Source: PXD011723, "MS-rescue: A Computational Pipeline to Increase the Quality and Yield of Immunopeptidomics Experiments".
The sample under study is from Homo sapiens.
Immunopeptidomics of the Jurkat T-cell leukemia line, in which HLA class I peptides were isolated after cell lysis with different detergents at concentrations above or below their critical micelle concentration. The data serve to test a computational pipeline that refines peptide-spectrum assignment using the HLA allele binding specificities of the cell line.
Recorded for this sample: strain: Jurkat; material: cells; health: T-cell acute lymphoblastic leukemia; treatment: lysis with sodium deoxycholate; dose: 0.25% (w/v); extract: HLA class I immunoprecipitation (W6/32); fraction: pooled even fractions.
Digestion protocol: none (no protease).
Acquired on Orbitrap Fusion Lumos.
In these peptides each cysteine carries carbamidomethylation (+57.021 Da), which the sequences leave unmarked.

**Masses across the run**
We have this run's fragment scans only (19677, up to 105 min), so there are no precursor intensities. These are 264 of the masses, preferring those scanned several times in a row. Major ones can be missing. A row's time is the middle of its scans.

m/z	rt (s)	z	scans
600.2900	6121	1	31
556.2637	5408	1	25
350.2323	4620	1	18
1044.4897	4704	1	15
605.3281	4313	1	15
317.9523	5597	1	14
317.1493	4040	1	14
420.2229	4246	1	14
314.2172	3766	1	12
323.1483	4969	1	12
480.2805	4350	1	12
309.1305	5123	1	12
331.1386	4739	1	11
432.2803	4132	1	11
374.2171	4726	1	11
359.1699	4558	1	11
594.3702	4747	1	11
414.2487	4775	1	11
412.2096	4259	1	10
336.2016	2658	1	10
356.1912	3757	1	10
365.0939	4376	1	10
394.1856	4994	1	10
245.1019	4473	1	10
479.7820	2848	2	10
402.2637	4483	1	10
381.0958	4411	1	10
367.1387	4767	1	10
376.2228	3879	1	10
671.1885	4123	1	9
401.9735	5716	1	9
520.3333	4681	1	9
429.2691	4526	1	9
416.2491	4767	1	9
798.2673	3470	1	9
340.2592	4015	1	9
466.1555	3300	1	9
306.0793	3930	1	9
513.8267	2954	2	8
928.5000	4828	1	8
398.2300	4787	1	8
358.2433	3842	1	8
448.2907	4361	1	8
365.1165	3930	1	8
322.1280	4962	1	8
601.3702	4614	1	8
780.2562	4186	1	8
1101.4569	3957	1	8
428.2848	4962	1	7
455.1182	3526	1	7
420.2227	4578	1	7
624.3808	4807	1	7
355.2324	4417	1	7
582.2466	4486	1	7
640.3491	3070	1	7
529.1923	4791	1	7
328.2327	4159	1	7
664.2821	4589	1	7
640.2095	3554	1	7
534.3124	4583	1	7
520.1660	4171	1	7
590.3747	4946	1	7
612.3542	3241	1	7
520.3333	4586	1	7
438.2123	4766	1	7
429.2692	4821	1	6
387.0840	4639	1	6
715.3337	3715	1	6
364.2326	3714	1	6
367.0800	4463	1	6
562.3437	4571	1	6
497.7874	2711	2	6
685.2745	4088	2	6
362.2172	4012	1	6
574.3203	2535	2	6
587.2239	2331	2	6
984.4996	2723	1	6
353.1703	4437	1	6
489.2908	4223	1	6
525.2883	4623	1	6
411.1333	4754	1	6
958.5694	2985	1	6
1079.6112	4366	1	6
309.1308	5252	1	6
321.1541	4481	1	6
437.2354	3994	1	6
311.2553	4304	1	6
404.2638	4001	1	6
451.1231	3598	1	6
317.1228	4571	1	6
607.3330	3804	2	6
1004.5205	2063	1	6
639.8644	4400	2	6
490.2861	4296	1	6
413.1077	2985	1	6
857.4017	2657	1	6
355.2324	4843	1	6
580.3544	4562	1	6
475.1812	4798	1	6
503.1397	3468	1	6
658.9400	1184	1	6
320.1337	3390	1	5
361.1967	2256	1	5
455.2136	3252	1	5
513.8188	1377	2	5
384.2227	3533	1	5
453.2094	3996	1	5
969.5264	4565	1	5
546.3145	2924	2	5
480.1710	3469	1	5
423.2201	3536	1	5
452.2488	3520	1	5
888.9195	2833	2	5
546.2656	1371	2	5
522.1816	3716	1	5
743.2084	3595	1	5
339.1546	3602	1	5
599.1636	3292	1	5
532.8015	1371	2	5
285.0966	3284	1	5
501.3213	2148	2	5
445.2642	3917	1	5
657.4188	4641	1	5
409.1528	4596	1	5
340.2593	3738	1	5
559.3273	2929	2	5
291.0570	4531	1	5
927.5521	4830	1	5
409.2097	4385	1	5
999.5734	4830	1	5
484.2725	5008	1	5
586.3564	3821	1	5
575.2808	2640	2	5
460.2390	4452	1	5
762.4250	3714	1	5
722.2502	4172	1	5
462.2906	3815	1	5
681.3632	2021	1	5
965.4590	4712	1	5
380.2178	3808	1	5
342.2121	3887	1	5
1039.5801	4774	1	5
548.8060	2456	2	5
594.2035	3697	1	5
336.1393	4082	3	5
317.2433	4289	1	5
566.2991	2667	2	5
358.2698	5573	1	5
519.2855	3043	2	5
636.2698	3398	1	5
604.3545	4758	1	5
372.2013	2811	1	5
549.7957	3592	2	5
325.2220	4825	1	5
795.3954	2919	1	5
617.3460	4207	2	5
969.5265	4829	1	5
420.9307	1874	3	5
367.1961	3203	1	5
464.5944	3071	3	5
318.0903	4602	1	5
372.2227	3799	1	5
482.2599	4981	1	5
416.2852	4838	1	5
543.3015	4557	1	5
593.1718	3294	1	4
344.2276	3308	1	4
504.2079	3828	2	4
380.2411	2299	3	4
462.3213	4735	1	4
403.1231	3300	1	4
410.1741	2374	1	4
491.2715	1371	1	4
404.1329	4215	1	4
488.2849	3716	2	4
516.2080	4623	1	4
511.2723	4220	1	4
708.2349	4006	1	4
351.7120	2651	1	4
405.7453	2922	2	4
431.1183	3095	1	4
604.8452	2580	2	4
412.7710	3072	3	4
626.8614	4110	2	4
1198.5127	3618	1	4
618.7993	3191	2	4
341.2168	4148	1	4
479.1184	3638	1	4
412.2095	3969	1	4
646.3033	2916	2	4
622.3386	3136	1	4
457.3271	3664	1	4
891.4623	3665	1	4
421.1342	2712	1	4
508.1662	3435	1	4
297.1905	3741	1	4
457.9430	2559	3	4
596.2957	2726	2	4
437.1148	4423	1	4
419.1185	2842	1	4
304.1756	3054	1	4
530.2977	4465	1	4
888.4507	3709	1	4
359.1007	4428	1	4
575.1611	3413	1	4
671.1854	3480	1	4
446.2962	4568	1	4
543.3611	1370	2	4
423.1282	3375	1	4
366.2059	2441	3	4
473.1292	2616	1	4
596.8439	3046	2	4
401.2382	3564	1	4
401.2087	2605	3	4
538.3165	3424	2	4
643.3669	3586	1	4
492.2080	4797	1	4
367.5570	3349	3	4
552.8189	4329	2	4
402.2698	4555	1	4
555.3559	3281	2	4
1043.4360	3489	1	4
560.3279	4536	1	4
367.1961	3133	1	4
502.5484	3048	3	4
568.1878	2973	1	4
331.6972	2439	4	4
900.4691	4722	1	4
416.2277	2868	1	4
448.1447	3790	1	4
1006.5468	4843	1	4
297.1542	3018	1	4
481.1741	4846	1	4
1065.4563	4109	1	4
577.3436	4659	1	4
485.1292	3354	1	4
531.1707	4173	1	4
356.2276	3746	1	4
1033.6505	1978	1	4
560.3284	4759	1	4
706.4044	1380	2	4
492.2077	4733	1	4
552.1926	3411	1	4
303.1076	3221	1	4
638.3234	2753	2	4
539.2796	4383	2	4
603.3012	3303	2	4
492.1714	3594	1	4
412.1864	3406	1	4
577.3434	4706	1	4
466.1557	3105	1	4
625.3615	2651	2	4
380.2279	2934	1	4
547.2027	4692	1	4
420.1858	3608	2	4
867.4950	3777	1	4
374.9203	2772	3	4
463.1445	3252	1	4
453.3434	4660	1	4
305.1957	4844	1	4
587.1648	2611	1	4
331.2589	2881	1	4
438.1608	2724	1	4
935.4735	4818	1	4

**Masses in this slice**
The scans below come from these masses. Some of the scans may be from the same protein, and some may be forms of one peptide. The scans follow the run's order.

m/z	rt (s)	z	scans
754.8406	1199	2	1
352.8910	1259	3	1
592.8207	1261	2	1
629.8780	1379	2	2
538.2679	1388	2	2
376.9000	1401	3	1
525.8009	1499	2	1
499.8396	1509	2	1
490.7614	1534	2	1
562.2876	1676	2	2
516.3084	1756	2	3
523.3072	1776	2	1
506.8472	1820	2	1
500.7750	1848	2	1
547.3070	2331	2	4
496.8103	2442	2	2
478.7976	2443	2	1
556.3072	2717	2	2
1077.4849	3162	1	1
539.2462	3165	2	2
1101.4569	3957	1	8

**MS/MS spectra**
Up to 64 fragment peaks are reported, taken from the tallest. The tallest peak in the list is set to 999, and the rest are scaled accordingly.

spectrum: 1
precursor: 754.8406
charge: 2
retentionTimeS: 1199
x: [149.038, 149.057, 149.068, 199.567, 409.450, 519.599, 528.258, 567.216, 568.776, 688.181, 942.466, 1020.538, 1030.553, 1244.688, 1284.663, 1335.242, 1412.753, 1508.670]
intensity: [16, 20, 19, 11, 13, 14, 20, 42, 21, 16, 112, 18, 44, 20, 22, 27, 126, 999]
Labelled peaks: no ion series assigned
Sequences that fit: not identified

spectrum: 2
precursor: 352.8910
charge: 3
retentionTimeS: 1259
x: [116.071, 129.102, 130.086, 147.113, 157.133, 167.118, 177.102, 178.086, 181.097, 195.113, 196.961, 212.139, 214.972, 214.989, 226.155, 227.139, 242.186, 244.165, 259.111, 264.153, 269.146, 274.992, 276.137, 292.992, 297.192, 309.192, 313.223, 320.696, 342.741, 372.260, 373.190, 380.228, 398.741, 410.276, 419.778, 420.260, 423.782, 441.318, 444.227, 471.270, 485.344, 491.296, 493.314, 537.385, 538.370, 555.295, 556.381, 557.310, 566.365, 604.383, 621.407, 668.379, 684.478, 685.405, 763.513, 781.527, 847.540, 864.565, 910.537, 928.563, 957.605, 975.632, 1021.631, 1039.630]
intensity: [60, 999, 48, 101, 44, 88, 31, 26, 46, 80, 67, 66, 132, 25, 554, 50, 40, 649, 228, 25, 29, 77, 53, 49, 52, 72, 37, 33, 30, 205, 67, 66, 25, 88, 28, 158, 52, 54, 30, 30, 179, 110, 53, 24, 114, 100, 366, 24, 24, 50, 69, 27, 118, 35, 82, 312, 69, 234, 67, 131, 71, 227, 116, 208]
Labelled peaks: 147.113 y(1) +K; 244.165 y(2) +P; 372.260 y(3) +K; 485.344 y(4) +L; 556.381 y(5) +A; 684.478 y(6) +K; 342.741 y(6)++; 781.527 y(7) +P; 928.563 y(8) +M(ox); 276.137 b(2) +KM(ox); 373.190 b(3) +P; 685.405 b(6) +KAL; 129.102 y(1)-H2O; 130.086 y(1)-NH3; 226.155 y(2)-H2O; 227.139 y(2)-NH3; 864.565 y(8)-CH4SO; 212.139 b(2)-CH4SO; 259.111 b(2)-NH3; 309.192 b(3)-CH4SO; 555.295 b(5)-NH3; 621.407 b(6)-CH4SO; 668.379 b(6)-NH3; 398.741 b(7)-NH3++; 297.192 internal PKA; 313.223 internal KAL; 410.276 internal PKAL; 441.318 internal KALK; 444.227 internal M(ox)PKA; 538.370 internal PKALK
Sequences that fit:
#1 KM(ox)PKALKPK	almost certain
Protein: Ribosome production factor 2 homolog (RPF2, Q9H7B2)

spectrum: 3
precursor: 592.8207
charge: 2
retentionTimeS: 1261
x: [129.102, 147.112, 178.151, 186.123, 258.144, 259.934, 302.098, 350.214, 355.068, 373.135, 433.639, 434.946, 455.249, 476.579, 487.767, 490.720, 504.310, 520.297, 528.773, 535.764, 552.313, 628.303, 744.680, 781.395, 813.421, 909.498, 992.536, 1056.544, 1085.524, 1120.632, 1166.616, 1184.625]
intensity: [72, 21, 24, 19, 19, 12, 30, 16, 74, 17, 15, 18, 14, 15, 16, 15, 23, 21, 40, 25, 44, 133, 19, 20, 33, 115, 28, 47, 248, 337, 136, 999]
Labelled peaks: 147.112 y(1) +K; 1056.544 y(8); 528.773 y(8)++; 781.395 b(6); 909.498 b(7) +K; 455.249 b(7)++; 129.102 y(1)-H2O; 258.144 y(2)-H2O
Sequences that fit:
#1 KM(ox)KETFKEK	highly likely
Protein: Peroxisomal trans-2-enoyl-CoA reductase (PECR, Q9BY49)

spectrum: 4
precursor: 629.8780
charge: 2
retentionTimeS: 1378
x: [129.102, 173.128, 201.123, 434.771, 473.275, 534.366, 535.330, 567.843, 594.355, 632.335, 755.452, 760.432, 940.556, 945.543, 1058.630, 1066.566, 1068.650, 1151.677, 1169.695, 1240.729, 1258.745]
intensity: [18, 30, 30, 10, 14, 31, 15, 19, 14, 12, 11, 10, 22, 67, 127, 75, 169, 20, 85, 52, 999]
Labelled peaks: 632.335 y(6); 760.432 y(7) +K; 945.543 y(9) +GK; 473.275 y(9)++; 1058.630 y(10) +I; 201.123 b(2) +SL; 940.556 b(9); 1068.650 b(10) +K; 1169.695 b(11) +T; 1151.677 b(11)-H2O; 173.128 a(2); 1258.745 parent
Sequences that fit:
#1 SLIGKKGQQKTA	almost certain
Protein: Histone H2A.V (H2AZ2, Q71UI9)

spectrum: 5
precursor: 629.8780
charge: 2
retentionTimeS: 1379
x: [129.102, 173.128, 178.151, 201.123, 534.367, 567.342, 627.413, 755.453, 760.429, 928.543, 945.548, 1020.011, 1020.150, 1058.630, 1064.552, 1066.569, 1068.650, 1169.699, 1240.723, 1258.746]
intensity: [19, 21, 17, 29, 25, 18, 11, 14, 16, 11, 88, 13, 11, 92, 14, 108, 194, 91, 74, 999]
Same precursor as scan 4 and at about the same time. Recurring here: that scan's b(2), b(10), b(11), y(7), y(9) and y(10).
Labelled peaks: 760.429 y(7); 945.548 y(9) +GK; 1058.630 y(10) +I; 201.123 b(2) +SL; 627.413 b(6); 1068.650 b(10); 1169.699 b(11) +T; 173.128 a(2); 1258.746 parent
Sequences that fit:
#1 SLIGKKGQQKTA	almost certain
Protein: Histone H2A.V (H2AZ2, Q71UI9)

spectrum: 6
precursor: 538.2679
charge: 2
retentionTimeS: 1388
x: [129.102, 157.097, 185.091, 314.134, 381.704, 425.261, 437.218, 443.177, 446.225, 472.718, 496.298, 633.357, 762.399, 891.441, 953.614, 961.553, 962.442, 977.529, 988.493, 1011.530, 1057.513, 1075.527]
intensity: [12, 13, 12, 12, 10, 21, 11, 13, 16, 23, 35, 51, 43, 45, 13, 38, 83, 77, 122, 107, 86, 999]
Labelled peaks: 425.261 y(3) +HRL; 496.298 y(4) +A; 633.357 y(5) +H; 762.399 y(6) +E; 381.704 y(6)++; 891.441 y(7) +E; 446.225 y(7)++; 988.493 y(8) +P; 185.091 b(2) +SP; 314.134 b(3) +E; 443.177 b(4) +E; 472.718 b(8)++; 437.218 y(7)-H2O++; 157.097 a(2); 1075.527 parent
Sequences that fit:
#1 SPEEHAHRL	almost certain
Protein: Cathepsin W (CTSW, P56202)

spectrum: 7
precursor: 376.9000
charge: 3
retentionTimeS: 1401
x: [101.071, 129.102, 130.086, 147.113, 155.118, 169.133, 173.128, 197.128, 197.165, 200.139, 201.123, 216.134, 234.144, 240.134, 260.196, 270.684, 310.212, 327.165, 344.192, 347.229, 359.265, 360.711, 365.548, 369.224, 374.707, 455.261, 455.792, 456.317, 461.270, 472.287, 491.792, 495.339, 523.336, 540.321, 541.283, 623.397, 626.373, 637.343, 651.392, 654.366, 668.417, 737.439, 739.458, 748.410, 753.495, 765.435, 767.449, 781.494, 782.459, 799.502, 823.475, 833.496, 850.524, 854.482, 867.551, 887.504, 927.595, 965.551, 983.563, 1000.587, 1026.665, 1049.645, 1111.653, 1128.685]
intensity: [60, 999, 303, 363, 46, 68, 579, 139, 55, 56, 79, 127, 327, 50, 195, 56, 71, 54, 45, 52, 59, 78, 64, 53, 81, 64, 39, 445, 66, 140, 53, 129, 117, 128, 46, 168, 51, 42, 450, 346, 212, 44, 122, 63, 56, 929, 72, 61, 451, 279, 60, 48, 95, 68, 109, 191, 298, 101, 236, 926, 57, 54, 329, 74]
Labelled peaks: 147.113 y(1) +K; 234.144 y(2) +S; 347.229 y(3) +I; 461.270 y(4) +N; 887.504 y(8); 1000.587 y(9) +I; 270.684 b(5)++; 668.417 b(6) +Q; 782.459 b(7) +N; 491.792 b(9)++ +IS; 129.102 y(1)-H2O; 130.086 y(1)-NH3; 216.134 y(2)-H2O; 983.563 y(9)-NH3; 523.336 b(5)-NH3; 651.392 b(6)-NH3; 765.435 b(7)-NH3; 965.551 b(9)-NH3; 1128.685 parent; 173.128 internal IS-CO; 201.123 internal IS; 101.071 Q immonium
Sequences that fit:
#1 KIRAAQNISK	almost certain
Protein: Prohibitin-2 (PHB2, Q99623)

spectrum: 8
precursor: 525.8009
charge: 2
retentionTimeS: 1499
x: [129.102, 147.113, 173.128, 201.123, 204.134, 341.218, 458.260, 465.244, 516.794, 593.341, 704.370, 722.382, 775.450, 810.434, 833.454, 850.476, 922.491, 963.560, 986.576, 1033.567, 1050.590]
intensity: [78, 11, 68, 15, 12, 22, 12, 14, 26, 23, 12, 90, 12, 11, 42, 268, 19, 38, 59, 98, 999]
Labelled peaks: 147.113 y(1) +K; 204.134 y(2) +G; 465.244 y(4) +FN; 593.341 y(5) +K; 722.382 y(6) +E; 850.476 y(7) +K; 963.560 y(8) +L; 201.123 b(2) +SL; 458.260 b(4) +KE; 129.102 y(1)-H2O; 704.370 y(6)-H2O; 833.454 y(7)-NH3; 173.128 a(2); 516.794 parent-H2O++; 1050.590 parent
Sequences that fit:
#1 SLKEKFNGK	almost certain
Protein: Gamma-interferon-inducible protein 16 (IFI16, Q16666)

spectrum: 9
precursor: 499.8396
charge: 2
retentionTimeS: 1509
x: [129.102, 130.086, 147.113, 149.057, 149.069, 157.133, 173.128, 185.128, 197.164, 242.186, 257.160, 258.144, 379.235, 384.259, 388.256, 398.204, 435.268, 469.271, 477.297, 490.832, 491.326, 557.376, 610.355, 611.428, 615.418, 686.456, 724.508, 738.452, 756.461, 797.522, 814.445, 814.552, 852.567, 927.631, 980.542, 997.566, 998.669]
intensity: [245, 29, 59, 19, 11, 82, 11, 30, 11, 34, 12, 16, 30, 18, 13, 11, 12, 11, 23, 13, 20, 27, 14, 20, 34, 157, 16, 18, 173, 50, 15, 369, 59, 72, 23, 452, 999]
Labelled peaks: 147.113 y(1) +K; 388.256 y(3) +IQ; 615.418 y(5) +KV; 686.456 y(6) +A; 814.552 y(7) +K; 927.631 y(8) +L; 185.128 b(2) +AL; 384.259 b(4) +KA; 611.428 b(6) +KV; 724.508 b(7) +I; 852.567 b(8) +Q; 129.102 y(1)-H2O; 130.086 y(1)-NH3; 257.160 y(2)-H2O; 258.144 y(2)-NH3; 797.522 y(7)-NH3; 157.133 a(2); 490.832 parent-H2O++; 491.326 parent-NH3++; 998.669 parent
Sequences that fit:
#1 ALKAKVIQK	almost certain
Protein: Trinucleotide repeat-containing gene 18 protein (TNRC18, O15417)

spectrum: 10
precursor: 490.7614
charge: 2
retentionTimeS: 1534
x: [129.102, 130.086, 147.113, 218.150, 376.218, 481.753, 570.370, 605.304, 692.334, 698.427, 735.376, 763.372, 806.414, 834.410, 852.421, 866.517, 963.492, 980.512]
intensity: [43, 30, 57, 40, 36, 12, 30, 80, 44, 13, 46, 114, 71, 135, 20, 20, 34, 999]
Labelled peaks: 147.113 y(1) +K; 218.150 y(2) +A; 376.218 y(4) +SA; 605.304 b(5); 692.334 b(6) +S; 763.372 b(7) +A; 834.410 b(8) +A; 129.102 y(1)-H2O; 130.086 y(1)-NH3; 735.376 a(7); 806.414 a(8); 481.753 parent-H2O++; 980.512 parent
Sequences that fit:
#1 RLYGDSAAK	almost certain
Protein: Gem-associated protein 8 (GEMIN8, Q9NWZ8)

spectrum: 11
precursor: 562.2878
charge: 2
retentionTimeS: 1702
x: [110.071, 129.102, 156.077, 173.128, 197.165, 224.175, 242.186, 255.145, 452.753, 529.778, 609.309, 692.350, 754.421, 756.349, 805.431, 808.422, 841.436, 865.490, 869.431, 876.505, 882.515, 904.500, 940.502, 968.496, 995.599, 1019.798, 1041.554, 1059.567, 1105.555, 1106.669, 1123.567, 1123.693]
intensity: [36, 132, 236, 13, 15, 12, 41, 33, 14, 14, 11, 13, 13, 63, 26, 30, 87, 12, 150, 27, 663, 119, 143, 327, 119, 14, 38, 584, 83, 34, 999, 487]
Labelled peaks: 156.077 y(1) +H; 255.145 y(2) +V; 808.422 y(6); 609.309 b(5); 756.349 b(6) +M(ox); 869.431 b(7) +L; 968.496 b(8) +V; 692.350 b(6)-CH4SO; 805.431 b(7)-CH4SO; 904.500 b(8)-CH4SO; 173.128 a(2); 841.436 a(7); 940.502 a(8); 1123.567 parent; 110.071 H immonium
Sequences that fit:
#1 SLDRHM(ox)LVH	almost certain
Protein: Ras-responsive element-binding protein 1 (RREB1, Q92766)

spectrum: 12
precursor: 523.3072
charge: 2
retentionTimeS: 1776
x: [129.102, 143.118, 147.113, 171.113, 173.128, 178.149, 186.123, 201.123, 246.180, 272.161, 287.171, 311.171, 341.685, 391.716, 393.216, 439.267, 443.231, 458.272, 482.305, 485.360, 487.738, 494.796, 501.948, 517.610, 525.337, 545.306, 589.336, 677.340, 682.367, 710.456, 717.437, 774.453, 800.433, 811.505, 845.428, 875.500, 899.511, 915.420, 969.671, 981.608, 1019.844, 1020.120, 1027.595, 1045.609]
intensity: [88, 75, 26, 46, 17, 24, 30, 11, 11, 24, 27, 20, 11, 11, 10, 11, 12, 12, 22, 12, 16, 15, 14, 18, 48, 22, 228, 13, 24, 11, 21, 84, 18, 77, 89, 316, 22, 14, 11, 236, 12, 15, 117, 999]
Labelled peaks: 147.113 y(1) +K; 246.180 y(2) +V; 393.216 y(3) +M(ox); 589.336 y(5) +PV; 717.437 y(6) +K; 774.453 y(7) +G; 875.500 y(8) +T; 494.796 y(9)++ +L; 171.113 b(2) +GL; 272.161 b(3) +T; 800.433 b(8); 129.102 y(1)-H2O; 525.337 y(5)-CH4SO; 710.456 y(7)-CH4SO; 811.505 y(8)-CH4SO; 311.171 b(4)-H2O; 439.267 b(5)-H2O; 391.716 b(8)-H2O++; 143.118 a(2); 1045.609 parent; 287.171 internal TGK; 443.231 internal PVM(ox)V
Sequences that fit:
#1 GLTGKPVM(ox)VK	almost certain
Protein: Small nuclear ribonucleoprotein F (SNRPF, P62306)

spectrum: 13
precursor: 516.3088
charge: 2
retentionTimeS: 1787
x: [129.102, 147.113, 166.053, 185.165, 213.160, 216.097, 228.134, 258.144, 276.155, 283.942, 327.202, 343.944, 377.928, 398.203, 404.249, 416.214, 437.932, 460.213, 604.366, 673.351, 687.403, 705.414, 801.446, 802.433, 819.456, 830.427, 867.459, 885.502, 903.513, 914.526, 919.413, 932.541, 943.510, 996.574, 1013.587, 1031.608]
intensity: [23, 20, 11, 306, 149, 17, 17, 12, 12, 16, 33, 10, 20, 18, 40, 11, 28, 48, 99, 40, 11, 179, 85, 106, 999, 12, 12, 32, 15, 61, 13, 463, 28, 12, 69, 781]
Labelled peaks: 147.113 y(1) +K; 276.155 y(2) +E; 404.249 y(3) +K; 604.366 y(5) +SL; 705.414 y(6) +T; 819.456 y(7) +N; 932.541 y(8) +L; 213.160 b(2) +VL; 327.202 b(3) +N; 885.502 b(8); 129.102 y(1)-H2O; 258.144 y(2)-H2O; 687.403 y(6)-H2O; 801.446 y(7)-H2O; 802.433 y(7)-NH3; 914.526 y(8)-H2O; 185.165 a(2); 1031.608 parent; 216.097 internal NT; 228.134 internal LN; 416.214 internal LNTS
Sequences that fit:
#1 VLNTSLKEK	almost certain
Protein: Gamma-interferon-inducible protein 16 (IFI16, Q16666)

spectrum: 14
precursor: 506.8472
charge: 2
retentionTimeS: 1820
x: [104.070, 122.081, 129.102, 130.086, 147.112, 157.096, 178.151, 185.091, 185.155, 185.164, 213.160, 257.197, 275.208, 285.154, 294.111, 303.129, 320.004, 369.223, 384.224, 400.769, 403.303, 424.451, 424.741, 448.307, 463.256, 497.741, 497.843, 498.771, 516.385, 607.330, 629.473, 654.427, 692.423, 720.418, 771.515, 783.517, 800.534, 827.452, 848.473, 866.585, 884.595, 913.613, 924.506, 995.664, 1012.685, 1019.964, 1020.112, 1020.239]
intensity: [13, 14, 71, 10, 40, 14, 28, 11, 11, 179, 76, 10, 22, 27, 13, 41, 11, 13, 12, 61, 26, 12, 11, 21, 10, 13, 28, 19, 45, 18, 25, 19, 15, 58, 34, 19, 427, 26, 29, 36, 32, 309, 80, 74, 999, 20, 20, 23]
Labelled peaks: 147.112 y(1) +K; 275.208 y(2) +K; 403.303 y(3) +K; 516.385 y(4) +I; 629.473 y(5) +I; 800.534 y(7) +GN; 400.769 y(7)++; 913.613 y(8) +L; 213.160 b(2) +VL; 384.224 b(4) +GN; 866.585 b(8); 129.102 y(1)-H2O; 130.086 y(1)-NH3; 257.197 y(2)-H2O; 783.517 y(7)-NH3; 185.164 a(2); 497.843 parent-H2O++; 1012.685 parent; 285.154 internal LGN
Sequences that fit:
#1 VLGNIIKKK	almost certain
Protein: Voltage-gated potassium channel subunit beta-2 (KCNAB2, Q13303)

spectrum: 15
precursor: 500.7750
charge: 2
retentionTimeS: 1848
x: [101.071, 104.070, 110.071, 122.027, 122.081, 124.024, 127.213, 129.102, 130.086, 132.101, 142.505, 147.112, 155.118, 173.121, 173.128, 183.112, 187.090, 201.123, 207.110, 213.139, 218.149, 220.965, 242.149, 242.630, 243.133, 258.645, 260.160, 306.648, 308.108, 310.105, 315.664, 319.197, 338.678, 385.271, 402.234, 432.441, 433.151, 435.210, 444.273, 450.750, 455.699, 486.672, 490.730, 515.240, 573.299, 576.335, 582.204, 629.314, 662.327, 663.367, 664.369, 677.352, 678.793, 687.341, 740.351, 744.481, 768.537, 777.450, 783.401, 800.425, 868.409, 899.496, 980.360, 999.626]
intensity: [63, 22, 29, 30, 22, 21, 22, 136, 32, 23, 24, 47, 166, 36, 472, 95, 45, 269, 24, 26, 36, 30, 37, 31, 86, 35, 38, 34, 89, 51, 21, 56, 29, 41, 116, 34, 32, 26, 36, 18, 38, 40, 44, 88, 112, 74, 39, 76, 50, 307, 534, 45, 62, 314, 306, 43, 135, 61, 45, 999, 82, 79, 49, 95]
Labelled peaks: 147.112 y(1) +K; 402.234 y(4) +PAS; 258.645 y(5)++ +N; 573.299 y(6) +G; 687.341 y(7) +N; 800.425 y(8) +I; 899.496 y(9) +V; 201.123 b(2) +TV; 129.102 y(1)-H2O; 130.086 y(1)-NH3; 783.401 y(8)-NH3; 183.112 b(2)-H2O; 173.128 a(2)
Sequences that fit:
#1 TVINGNPASK	almost certain
Protein: Lysine-specific demethylase 3A (KDM3A, Q9Y4C1)

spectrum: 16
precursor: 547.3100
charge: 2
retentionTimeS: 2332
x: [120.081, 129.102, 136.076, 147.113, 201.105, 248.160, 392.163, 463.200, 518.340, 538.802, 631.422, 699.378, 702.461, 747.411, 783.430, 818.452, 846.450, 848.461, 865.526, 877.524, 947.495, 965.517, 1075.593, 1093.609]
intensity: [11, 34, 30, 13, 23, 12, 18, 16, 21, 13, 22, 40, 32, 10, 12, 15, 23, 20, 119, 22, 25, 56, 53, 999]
Labelled peaks: 147.113 y(1) +K; 248.160 y(2) +T; 965.517 y(8); 699.378 b(6); 846.450 b(7) +F; 947.495 b(8) +T; 129.102 y(1)-H2O; 818.452 a(7); 538.802 parent-NH3++; 1093.609 parent; 120.081 F immonium
Sequences that fit:
#1 KTLPQMFTK	about even
#2 RWVAVSFTK	less likely
Protein: Protein transport protein Sec24A (SEC24A, O95486), if the peptide is right

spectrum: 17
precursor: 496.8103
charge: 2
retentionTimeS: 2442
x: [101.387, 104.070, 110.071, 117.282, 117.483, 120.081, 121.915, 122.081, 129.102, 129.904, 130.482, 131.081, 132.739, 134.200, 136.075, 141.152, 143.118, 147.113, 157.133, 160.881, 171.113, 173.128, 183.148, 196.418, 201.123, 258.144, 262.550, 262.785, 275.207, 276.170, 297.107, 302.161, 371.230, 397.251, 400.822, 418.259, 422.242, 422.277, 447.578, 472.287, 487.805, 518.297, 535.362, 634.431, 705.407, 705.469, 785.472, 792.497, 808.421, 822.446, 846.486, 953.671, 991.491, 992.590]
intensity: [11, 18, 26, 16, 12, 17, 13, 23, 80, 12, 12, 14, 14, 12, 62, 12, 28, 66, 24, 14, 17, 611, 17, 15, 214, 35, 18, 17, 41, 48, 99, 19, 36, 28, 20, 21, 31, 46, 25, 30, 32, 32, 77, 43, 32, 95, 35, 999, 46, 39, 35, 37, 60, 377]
Labelled peaks: 147.113 y(1) +K; 275.207 y(2) +K; 422.277 y(3) +F; 535.362 y(4) +I; 634.431 y(5) +V; 705.469 y(6) +A; 792.497 y(7) +S; 201.123 b(2) +TV; 129.102 y(1)-H2O; 173.128 a(2); 487.805 parent-H2O++; 143.118 internal AV-CO; 171.113 internal AV; 258.144 internal VSA; 276.170 internal FK; 371.230 internal SAVI; 120.081 F immonium
Sequences that fit:
#1 TVSAVIFKK	almost certain
Protein: Retinoblastoma-like protein 2 (RBL2, Q08999)

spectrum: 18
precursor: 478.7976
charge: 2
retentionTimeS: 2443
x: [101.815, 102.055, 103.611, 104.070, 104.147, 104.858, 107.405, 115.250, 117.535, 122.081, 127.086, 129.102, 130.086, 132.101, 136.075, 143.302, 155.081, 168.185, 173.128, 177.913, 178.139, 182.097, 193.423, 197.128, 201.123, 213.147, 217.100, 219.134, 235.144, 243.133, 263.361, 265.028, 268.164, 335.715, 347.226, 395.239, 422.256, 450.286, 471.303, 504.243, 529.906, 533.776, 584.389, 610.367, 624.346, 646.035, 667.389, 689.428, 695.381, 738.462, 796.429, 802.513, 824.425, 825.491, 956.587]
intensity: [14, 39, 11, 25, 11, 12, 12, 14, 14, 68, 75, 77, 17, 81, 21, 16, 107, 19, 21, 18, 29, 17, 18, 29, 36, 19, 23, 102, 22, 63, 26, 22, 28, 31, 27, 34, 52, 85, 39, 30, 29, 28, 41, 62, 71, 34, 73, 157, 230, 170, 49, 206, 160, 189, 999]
Labelled peaks: 132.101 y(1) +L; 219.134 y(2) +S; 347.226 y(3) +K; 689.428 y(6) +SRV; 802.513 y(7) +L; 450.286 y(8)++ +P; 155.081 b(2) +GP; 268.164 b(3) +L; 610.367 b(6) +SRV; 738.462 b(7) +K; 825.491 b(8) +S; 201.123 y(2)-H2O; 584.389 y(5)-H2O; 127.086 a(2); 956.587 parent; 471.303 internal SRVK
Sequences that fit:
#1 GPLSRVKSL	almost certain
Protein: Lethal(2) giant larvae protein homolog 1 (LLGL1, Q15334) (or a close relative)

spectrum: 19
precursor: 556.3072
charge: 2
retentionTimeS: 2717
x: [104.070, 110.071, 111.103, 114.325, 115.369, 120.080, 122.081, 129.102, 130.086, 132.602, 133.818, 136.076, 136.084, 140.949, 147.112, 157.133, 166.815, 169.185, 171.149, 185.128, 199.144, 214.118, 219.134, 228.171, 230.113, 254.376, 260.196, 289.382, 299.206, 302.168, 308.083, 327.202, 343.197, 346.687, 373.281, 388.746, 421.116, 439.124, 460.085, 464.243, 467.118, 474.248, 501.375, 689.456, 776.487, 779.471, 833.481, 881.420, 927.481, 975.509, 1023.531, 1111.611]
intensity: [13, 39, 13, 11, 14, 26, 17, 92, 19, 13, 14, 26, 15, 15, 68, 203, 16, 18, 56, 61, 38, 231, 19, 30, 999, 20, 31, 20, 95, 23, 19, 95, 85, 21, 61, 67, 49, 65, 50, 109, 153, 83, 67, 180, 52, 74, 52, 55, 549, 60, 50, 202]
Labelled peaks: no ion series assigned
Sequences that fit: none found

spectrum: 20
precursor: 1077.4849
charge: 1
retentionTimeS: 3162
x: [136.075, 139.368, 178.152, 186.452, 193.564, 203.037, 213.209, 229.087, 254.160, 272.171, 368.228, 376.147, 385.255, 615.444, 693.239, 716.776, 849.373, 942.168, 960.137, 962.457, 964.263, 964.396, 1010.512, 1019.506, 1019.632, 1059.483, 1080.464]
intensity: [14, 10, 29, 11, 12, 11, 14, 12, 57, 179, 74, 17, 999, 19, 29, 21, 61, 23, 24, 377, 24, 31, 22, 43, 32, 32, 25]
Labelled peaks: 385.255 y(3) +PRL; 962.457 y(8); 376.147 b(3) +DPY; 693.239 b(6) +SDD; 1059.483 parent-H2O; 254.160 internal PR; 136.075 Y immonium
Sequences that fit:
#1 DPYSDDPRL	highly likely
Protein: Lethal(2) giant larvae protein homolog 1 (LLGL1, Q15334) (or a close relative)

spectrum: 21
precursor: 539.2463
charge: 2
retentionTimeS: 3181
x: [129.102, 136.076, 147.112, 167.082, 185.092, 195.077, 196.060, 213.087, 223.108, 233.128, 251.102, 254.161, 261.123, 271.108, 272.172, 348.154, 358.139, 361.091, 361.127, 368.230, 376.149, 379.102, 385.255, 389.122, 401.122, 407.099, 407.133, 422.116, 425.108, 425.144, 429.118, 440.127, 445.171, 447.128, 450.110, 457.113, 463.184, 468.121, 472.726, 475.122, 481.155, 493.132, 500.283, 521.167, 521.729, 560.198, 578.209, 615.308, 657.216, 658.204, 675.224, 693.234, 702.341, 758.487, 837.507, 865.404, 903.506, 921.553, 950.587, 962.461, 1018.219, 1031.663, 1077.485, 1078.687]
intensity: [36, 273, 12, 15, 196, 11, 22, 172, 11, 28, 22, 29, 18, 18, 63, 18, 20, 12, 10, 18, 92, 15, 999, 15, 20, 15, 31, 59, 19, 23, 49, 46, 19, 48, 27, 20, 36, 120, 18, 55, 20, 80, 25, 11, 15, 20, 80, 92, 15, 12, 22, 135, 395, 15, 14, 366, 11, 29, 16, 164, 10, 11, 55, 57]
The same neutral mass as scan 20, at another charge and at about the same time. Recurring here: scan 20's b(3), b(6), y(3) and y(8).
Labelled peaks: 385.255 y(3) +PRL; 500.283 y(4) +D; 615.308 y(5) +D; 702.341 y(6) +S; 865.404 y(7) +Y; 962.461 y(8) +P; 213.087 b(2) +DP; 376.149 b(3) +Y; 463.184 b(4) +S; 578.209 b(5) +D; 693.234 b(6) +D; 368.230 y(3)-NH3; 472.726 y(8)-H2O++; 195.077 b(2)-H2O; 358.139 b(3)-H2O; 445.171 b(4)-H2O; 560.198 b(5)-H2O; 675.224 b(6)-H2O; 185.092 a(2); 348.154 a(3); 1077.485 parent; 223.108 internal YS-CO; 233.128 internal PY-CO; 251.102 internal YS; 254.161 internal PR; 261.123 internal PY; 481.155 internal YSDD; 136.076 Y immonium
Sequences that fit:
#1 DPYSDDPRL	almost certain
Protein: Lethal(2) giant larvae protein homolog 1 (LLGL1, Q15334) (or a close relative)

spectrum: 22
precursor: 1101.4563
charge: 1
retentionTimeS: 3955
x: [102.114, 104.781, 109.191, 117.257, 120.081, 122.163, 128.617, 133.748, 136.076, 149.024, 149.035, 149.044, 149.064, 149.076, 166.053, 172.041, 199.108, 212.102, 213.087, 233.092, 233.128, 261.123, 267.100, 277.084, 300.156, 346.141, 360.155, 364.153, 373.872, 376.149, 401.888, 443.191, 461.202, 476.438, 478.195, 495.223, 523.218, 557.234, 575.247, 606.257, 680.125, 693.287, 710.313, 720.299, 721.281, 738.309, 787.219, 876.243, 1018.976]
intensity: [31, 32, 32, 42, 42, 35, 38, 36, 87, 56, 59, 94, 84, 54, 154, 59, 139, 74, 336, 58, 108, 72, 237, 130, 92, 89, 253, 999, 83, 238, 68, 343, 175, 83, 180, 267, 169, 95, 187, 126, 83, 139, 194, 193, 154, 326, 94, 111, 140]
Labelled peaks: 166.053 y(1) +M(ox); 267.100 y(2) +T; 364.153 y(3) +P; 478.195 y(4) +N; 261.123 b(2) +YP; 376.149 b(3) +D; 523.218 b(4) +F; 738.309 b(6) +TN; 300.156 y(3)-CH4SO; 346.141 y(3)-H2O; 606.257 b(5)-H2O; 720.299 b(6)-H2O; 721.281 b(6)-NH3; 233.128 a(2); 495.223 a(4); 710.313 a(6); 199.108 internal PT; 212.102 internal NP; 213.087 internal PD; 360.155 internal PDF; 461.202 internal PDFT; 575.247 internal PDFTN; 120.081 F immonium; 136.076 Y immonium
Sequences that fit:
#1 YPDFTNPTM(ox)	almost certain
Protein: Neutral alpha-glucosidase AB (GANAB, Q14697)

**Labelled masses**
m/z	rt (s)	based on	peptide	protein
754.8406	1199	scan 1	unassigned	-
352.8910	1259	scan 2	KM(ox)PKALKPK	RPF2
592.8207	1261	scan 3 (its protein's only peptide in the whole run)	KM(ox)KETFKEK	PECR (rests on one peptide)
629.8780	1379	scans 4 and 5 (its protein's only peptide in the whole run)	SLIGKKGQQKTA	H2AZ2 (rests on one peptide)
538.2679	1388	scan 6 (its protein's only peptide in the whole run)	SPEEHAHRL	CTSW (rests on one peptide)
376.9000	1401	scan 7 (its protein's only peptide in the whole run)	KIRAAQNISK	PHB2 (rests on one peptide)
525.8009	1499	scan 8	SLKEKFNGK	IFI16
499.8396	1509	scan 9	ALKAKVIQK	TNRC18
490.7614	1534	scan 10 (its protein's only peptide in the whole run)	RLYGDSAAK	GEMIN8 (rests on one peptide)
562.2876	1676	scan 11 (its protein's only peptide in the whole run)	SLDRHM(ox)LVH	RREB1 (rests on one peptide)
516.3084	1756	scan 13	VLNTSLKEK	IFI16
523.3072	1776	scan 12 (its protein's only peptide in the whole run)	GLTGKPVM(ox)VK	SNRPF (rests on one peptide)
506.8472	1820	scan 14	VLGNIIKKK	KCNAB2
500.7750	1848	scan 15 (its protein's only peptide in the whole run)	TVINGNPASK	KDM3A (rests on one peptide)
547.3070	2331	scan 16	KTLPQMFTK (uncertain)	SEC24A, if the peptide is right
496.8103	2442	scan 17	TVSAVIFKK	RBL2
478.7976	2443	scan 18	GPLSRVKSL	LLGL1 (or a close relative)
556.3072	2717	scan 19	unassigned	-
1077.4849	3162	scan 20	DPYSDDPRL	LLGL1 (or a close relative)
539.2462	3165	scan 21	DPYSDDPRL	LLGL1 (or a close relative)
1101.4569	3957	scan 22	YPDFTNPTM(ox)	GANAB

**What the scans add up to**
- Scans 8 and 13: 2 peptides of Gamma-interferon-inducible protein 16 (IFI16, Q16666). These scans cover residues 244-256 of its 785 residues.
- Scans 18, 20 and 21: 2 peptides of Lethal(2) giant larvae protein homolog 1 (LLGL1, Q15334). These scans cover residues 507-515 and 648-656 of its 1064 residues. Each could also come from a close relative.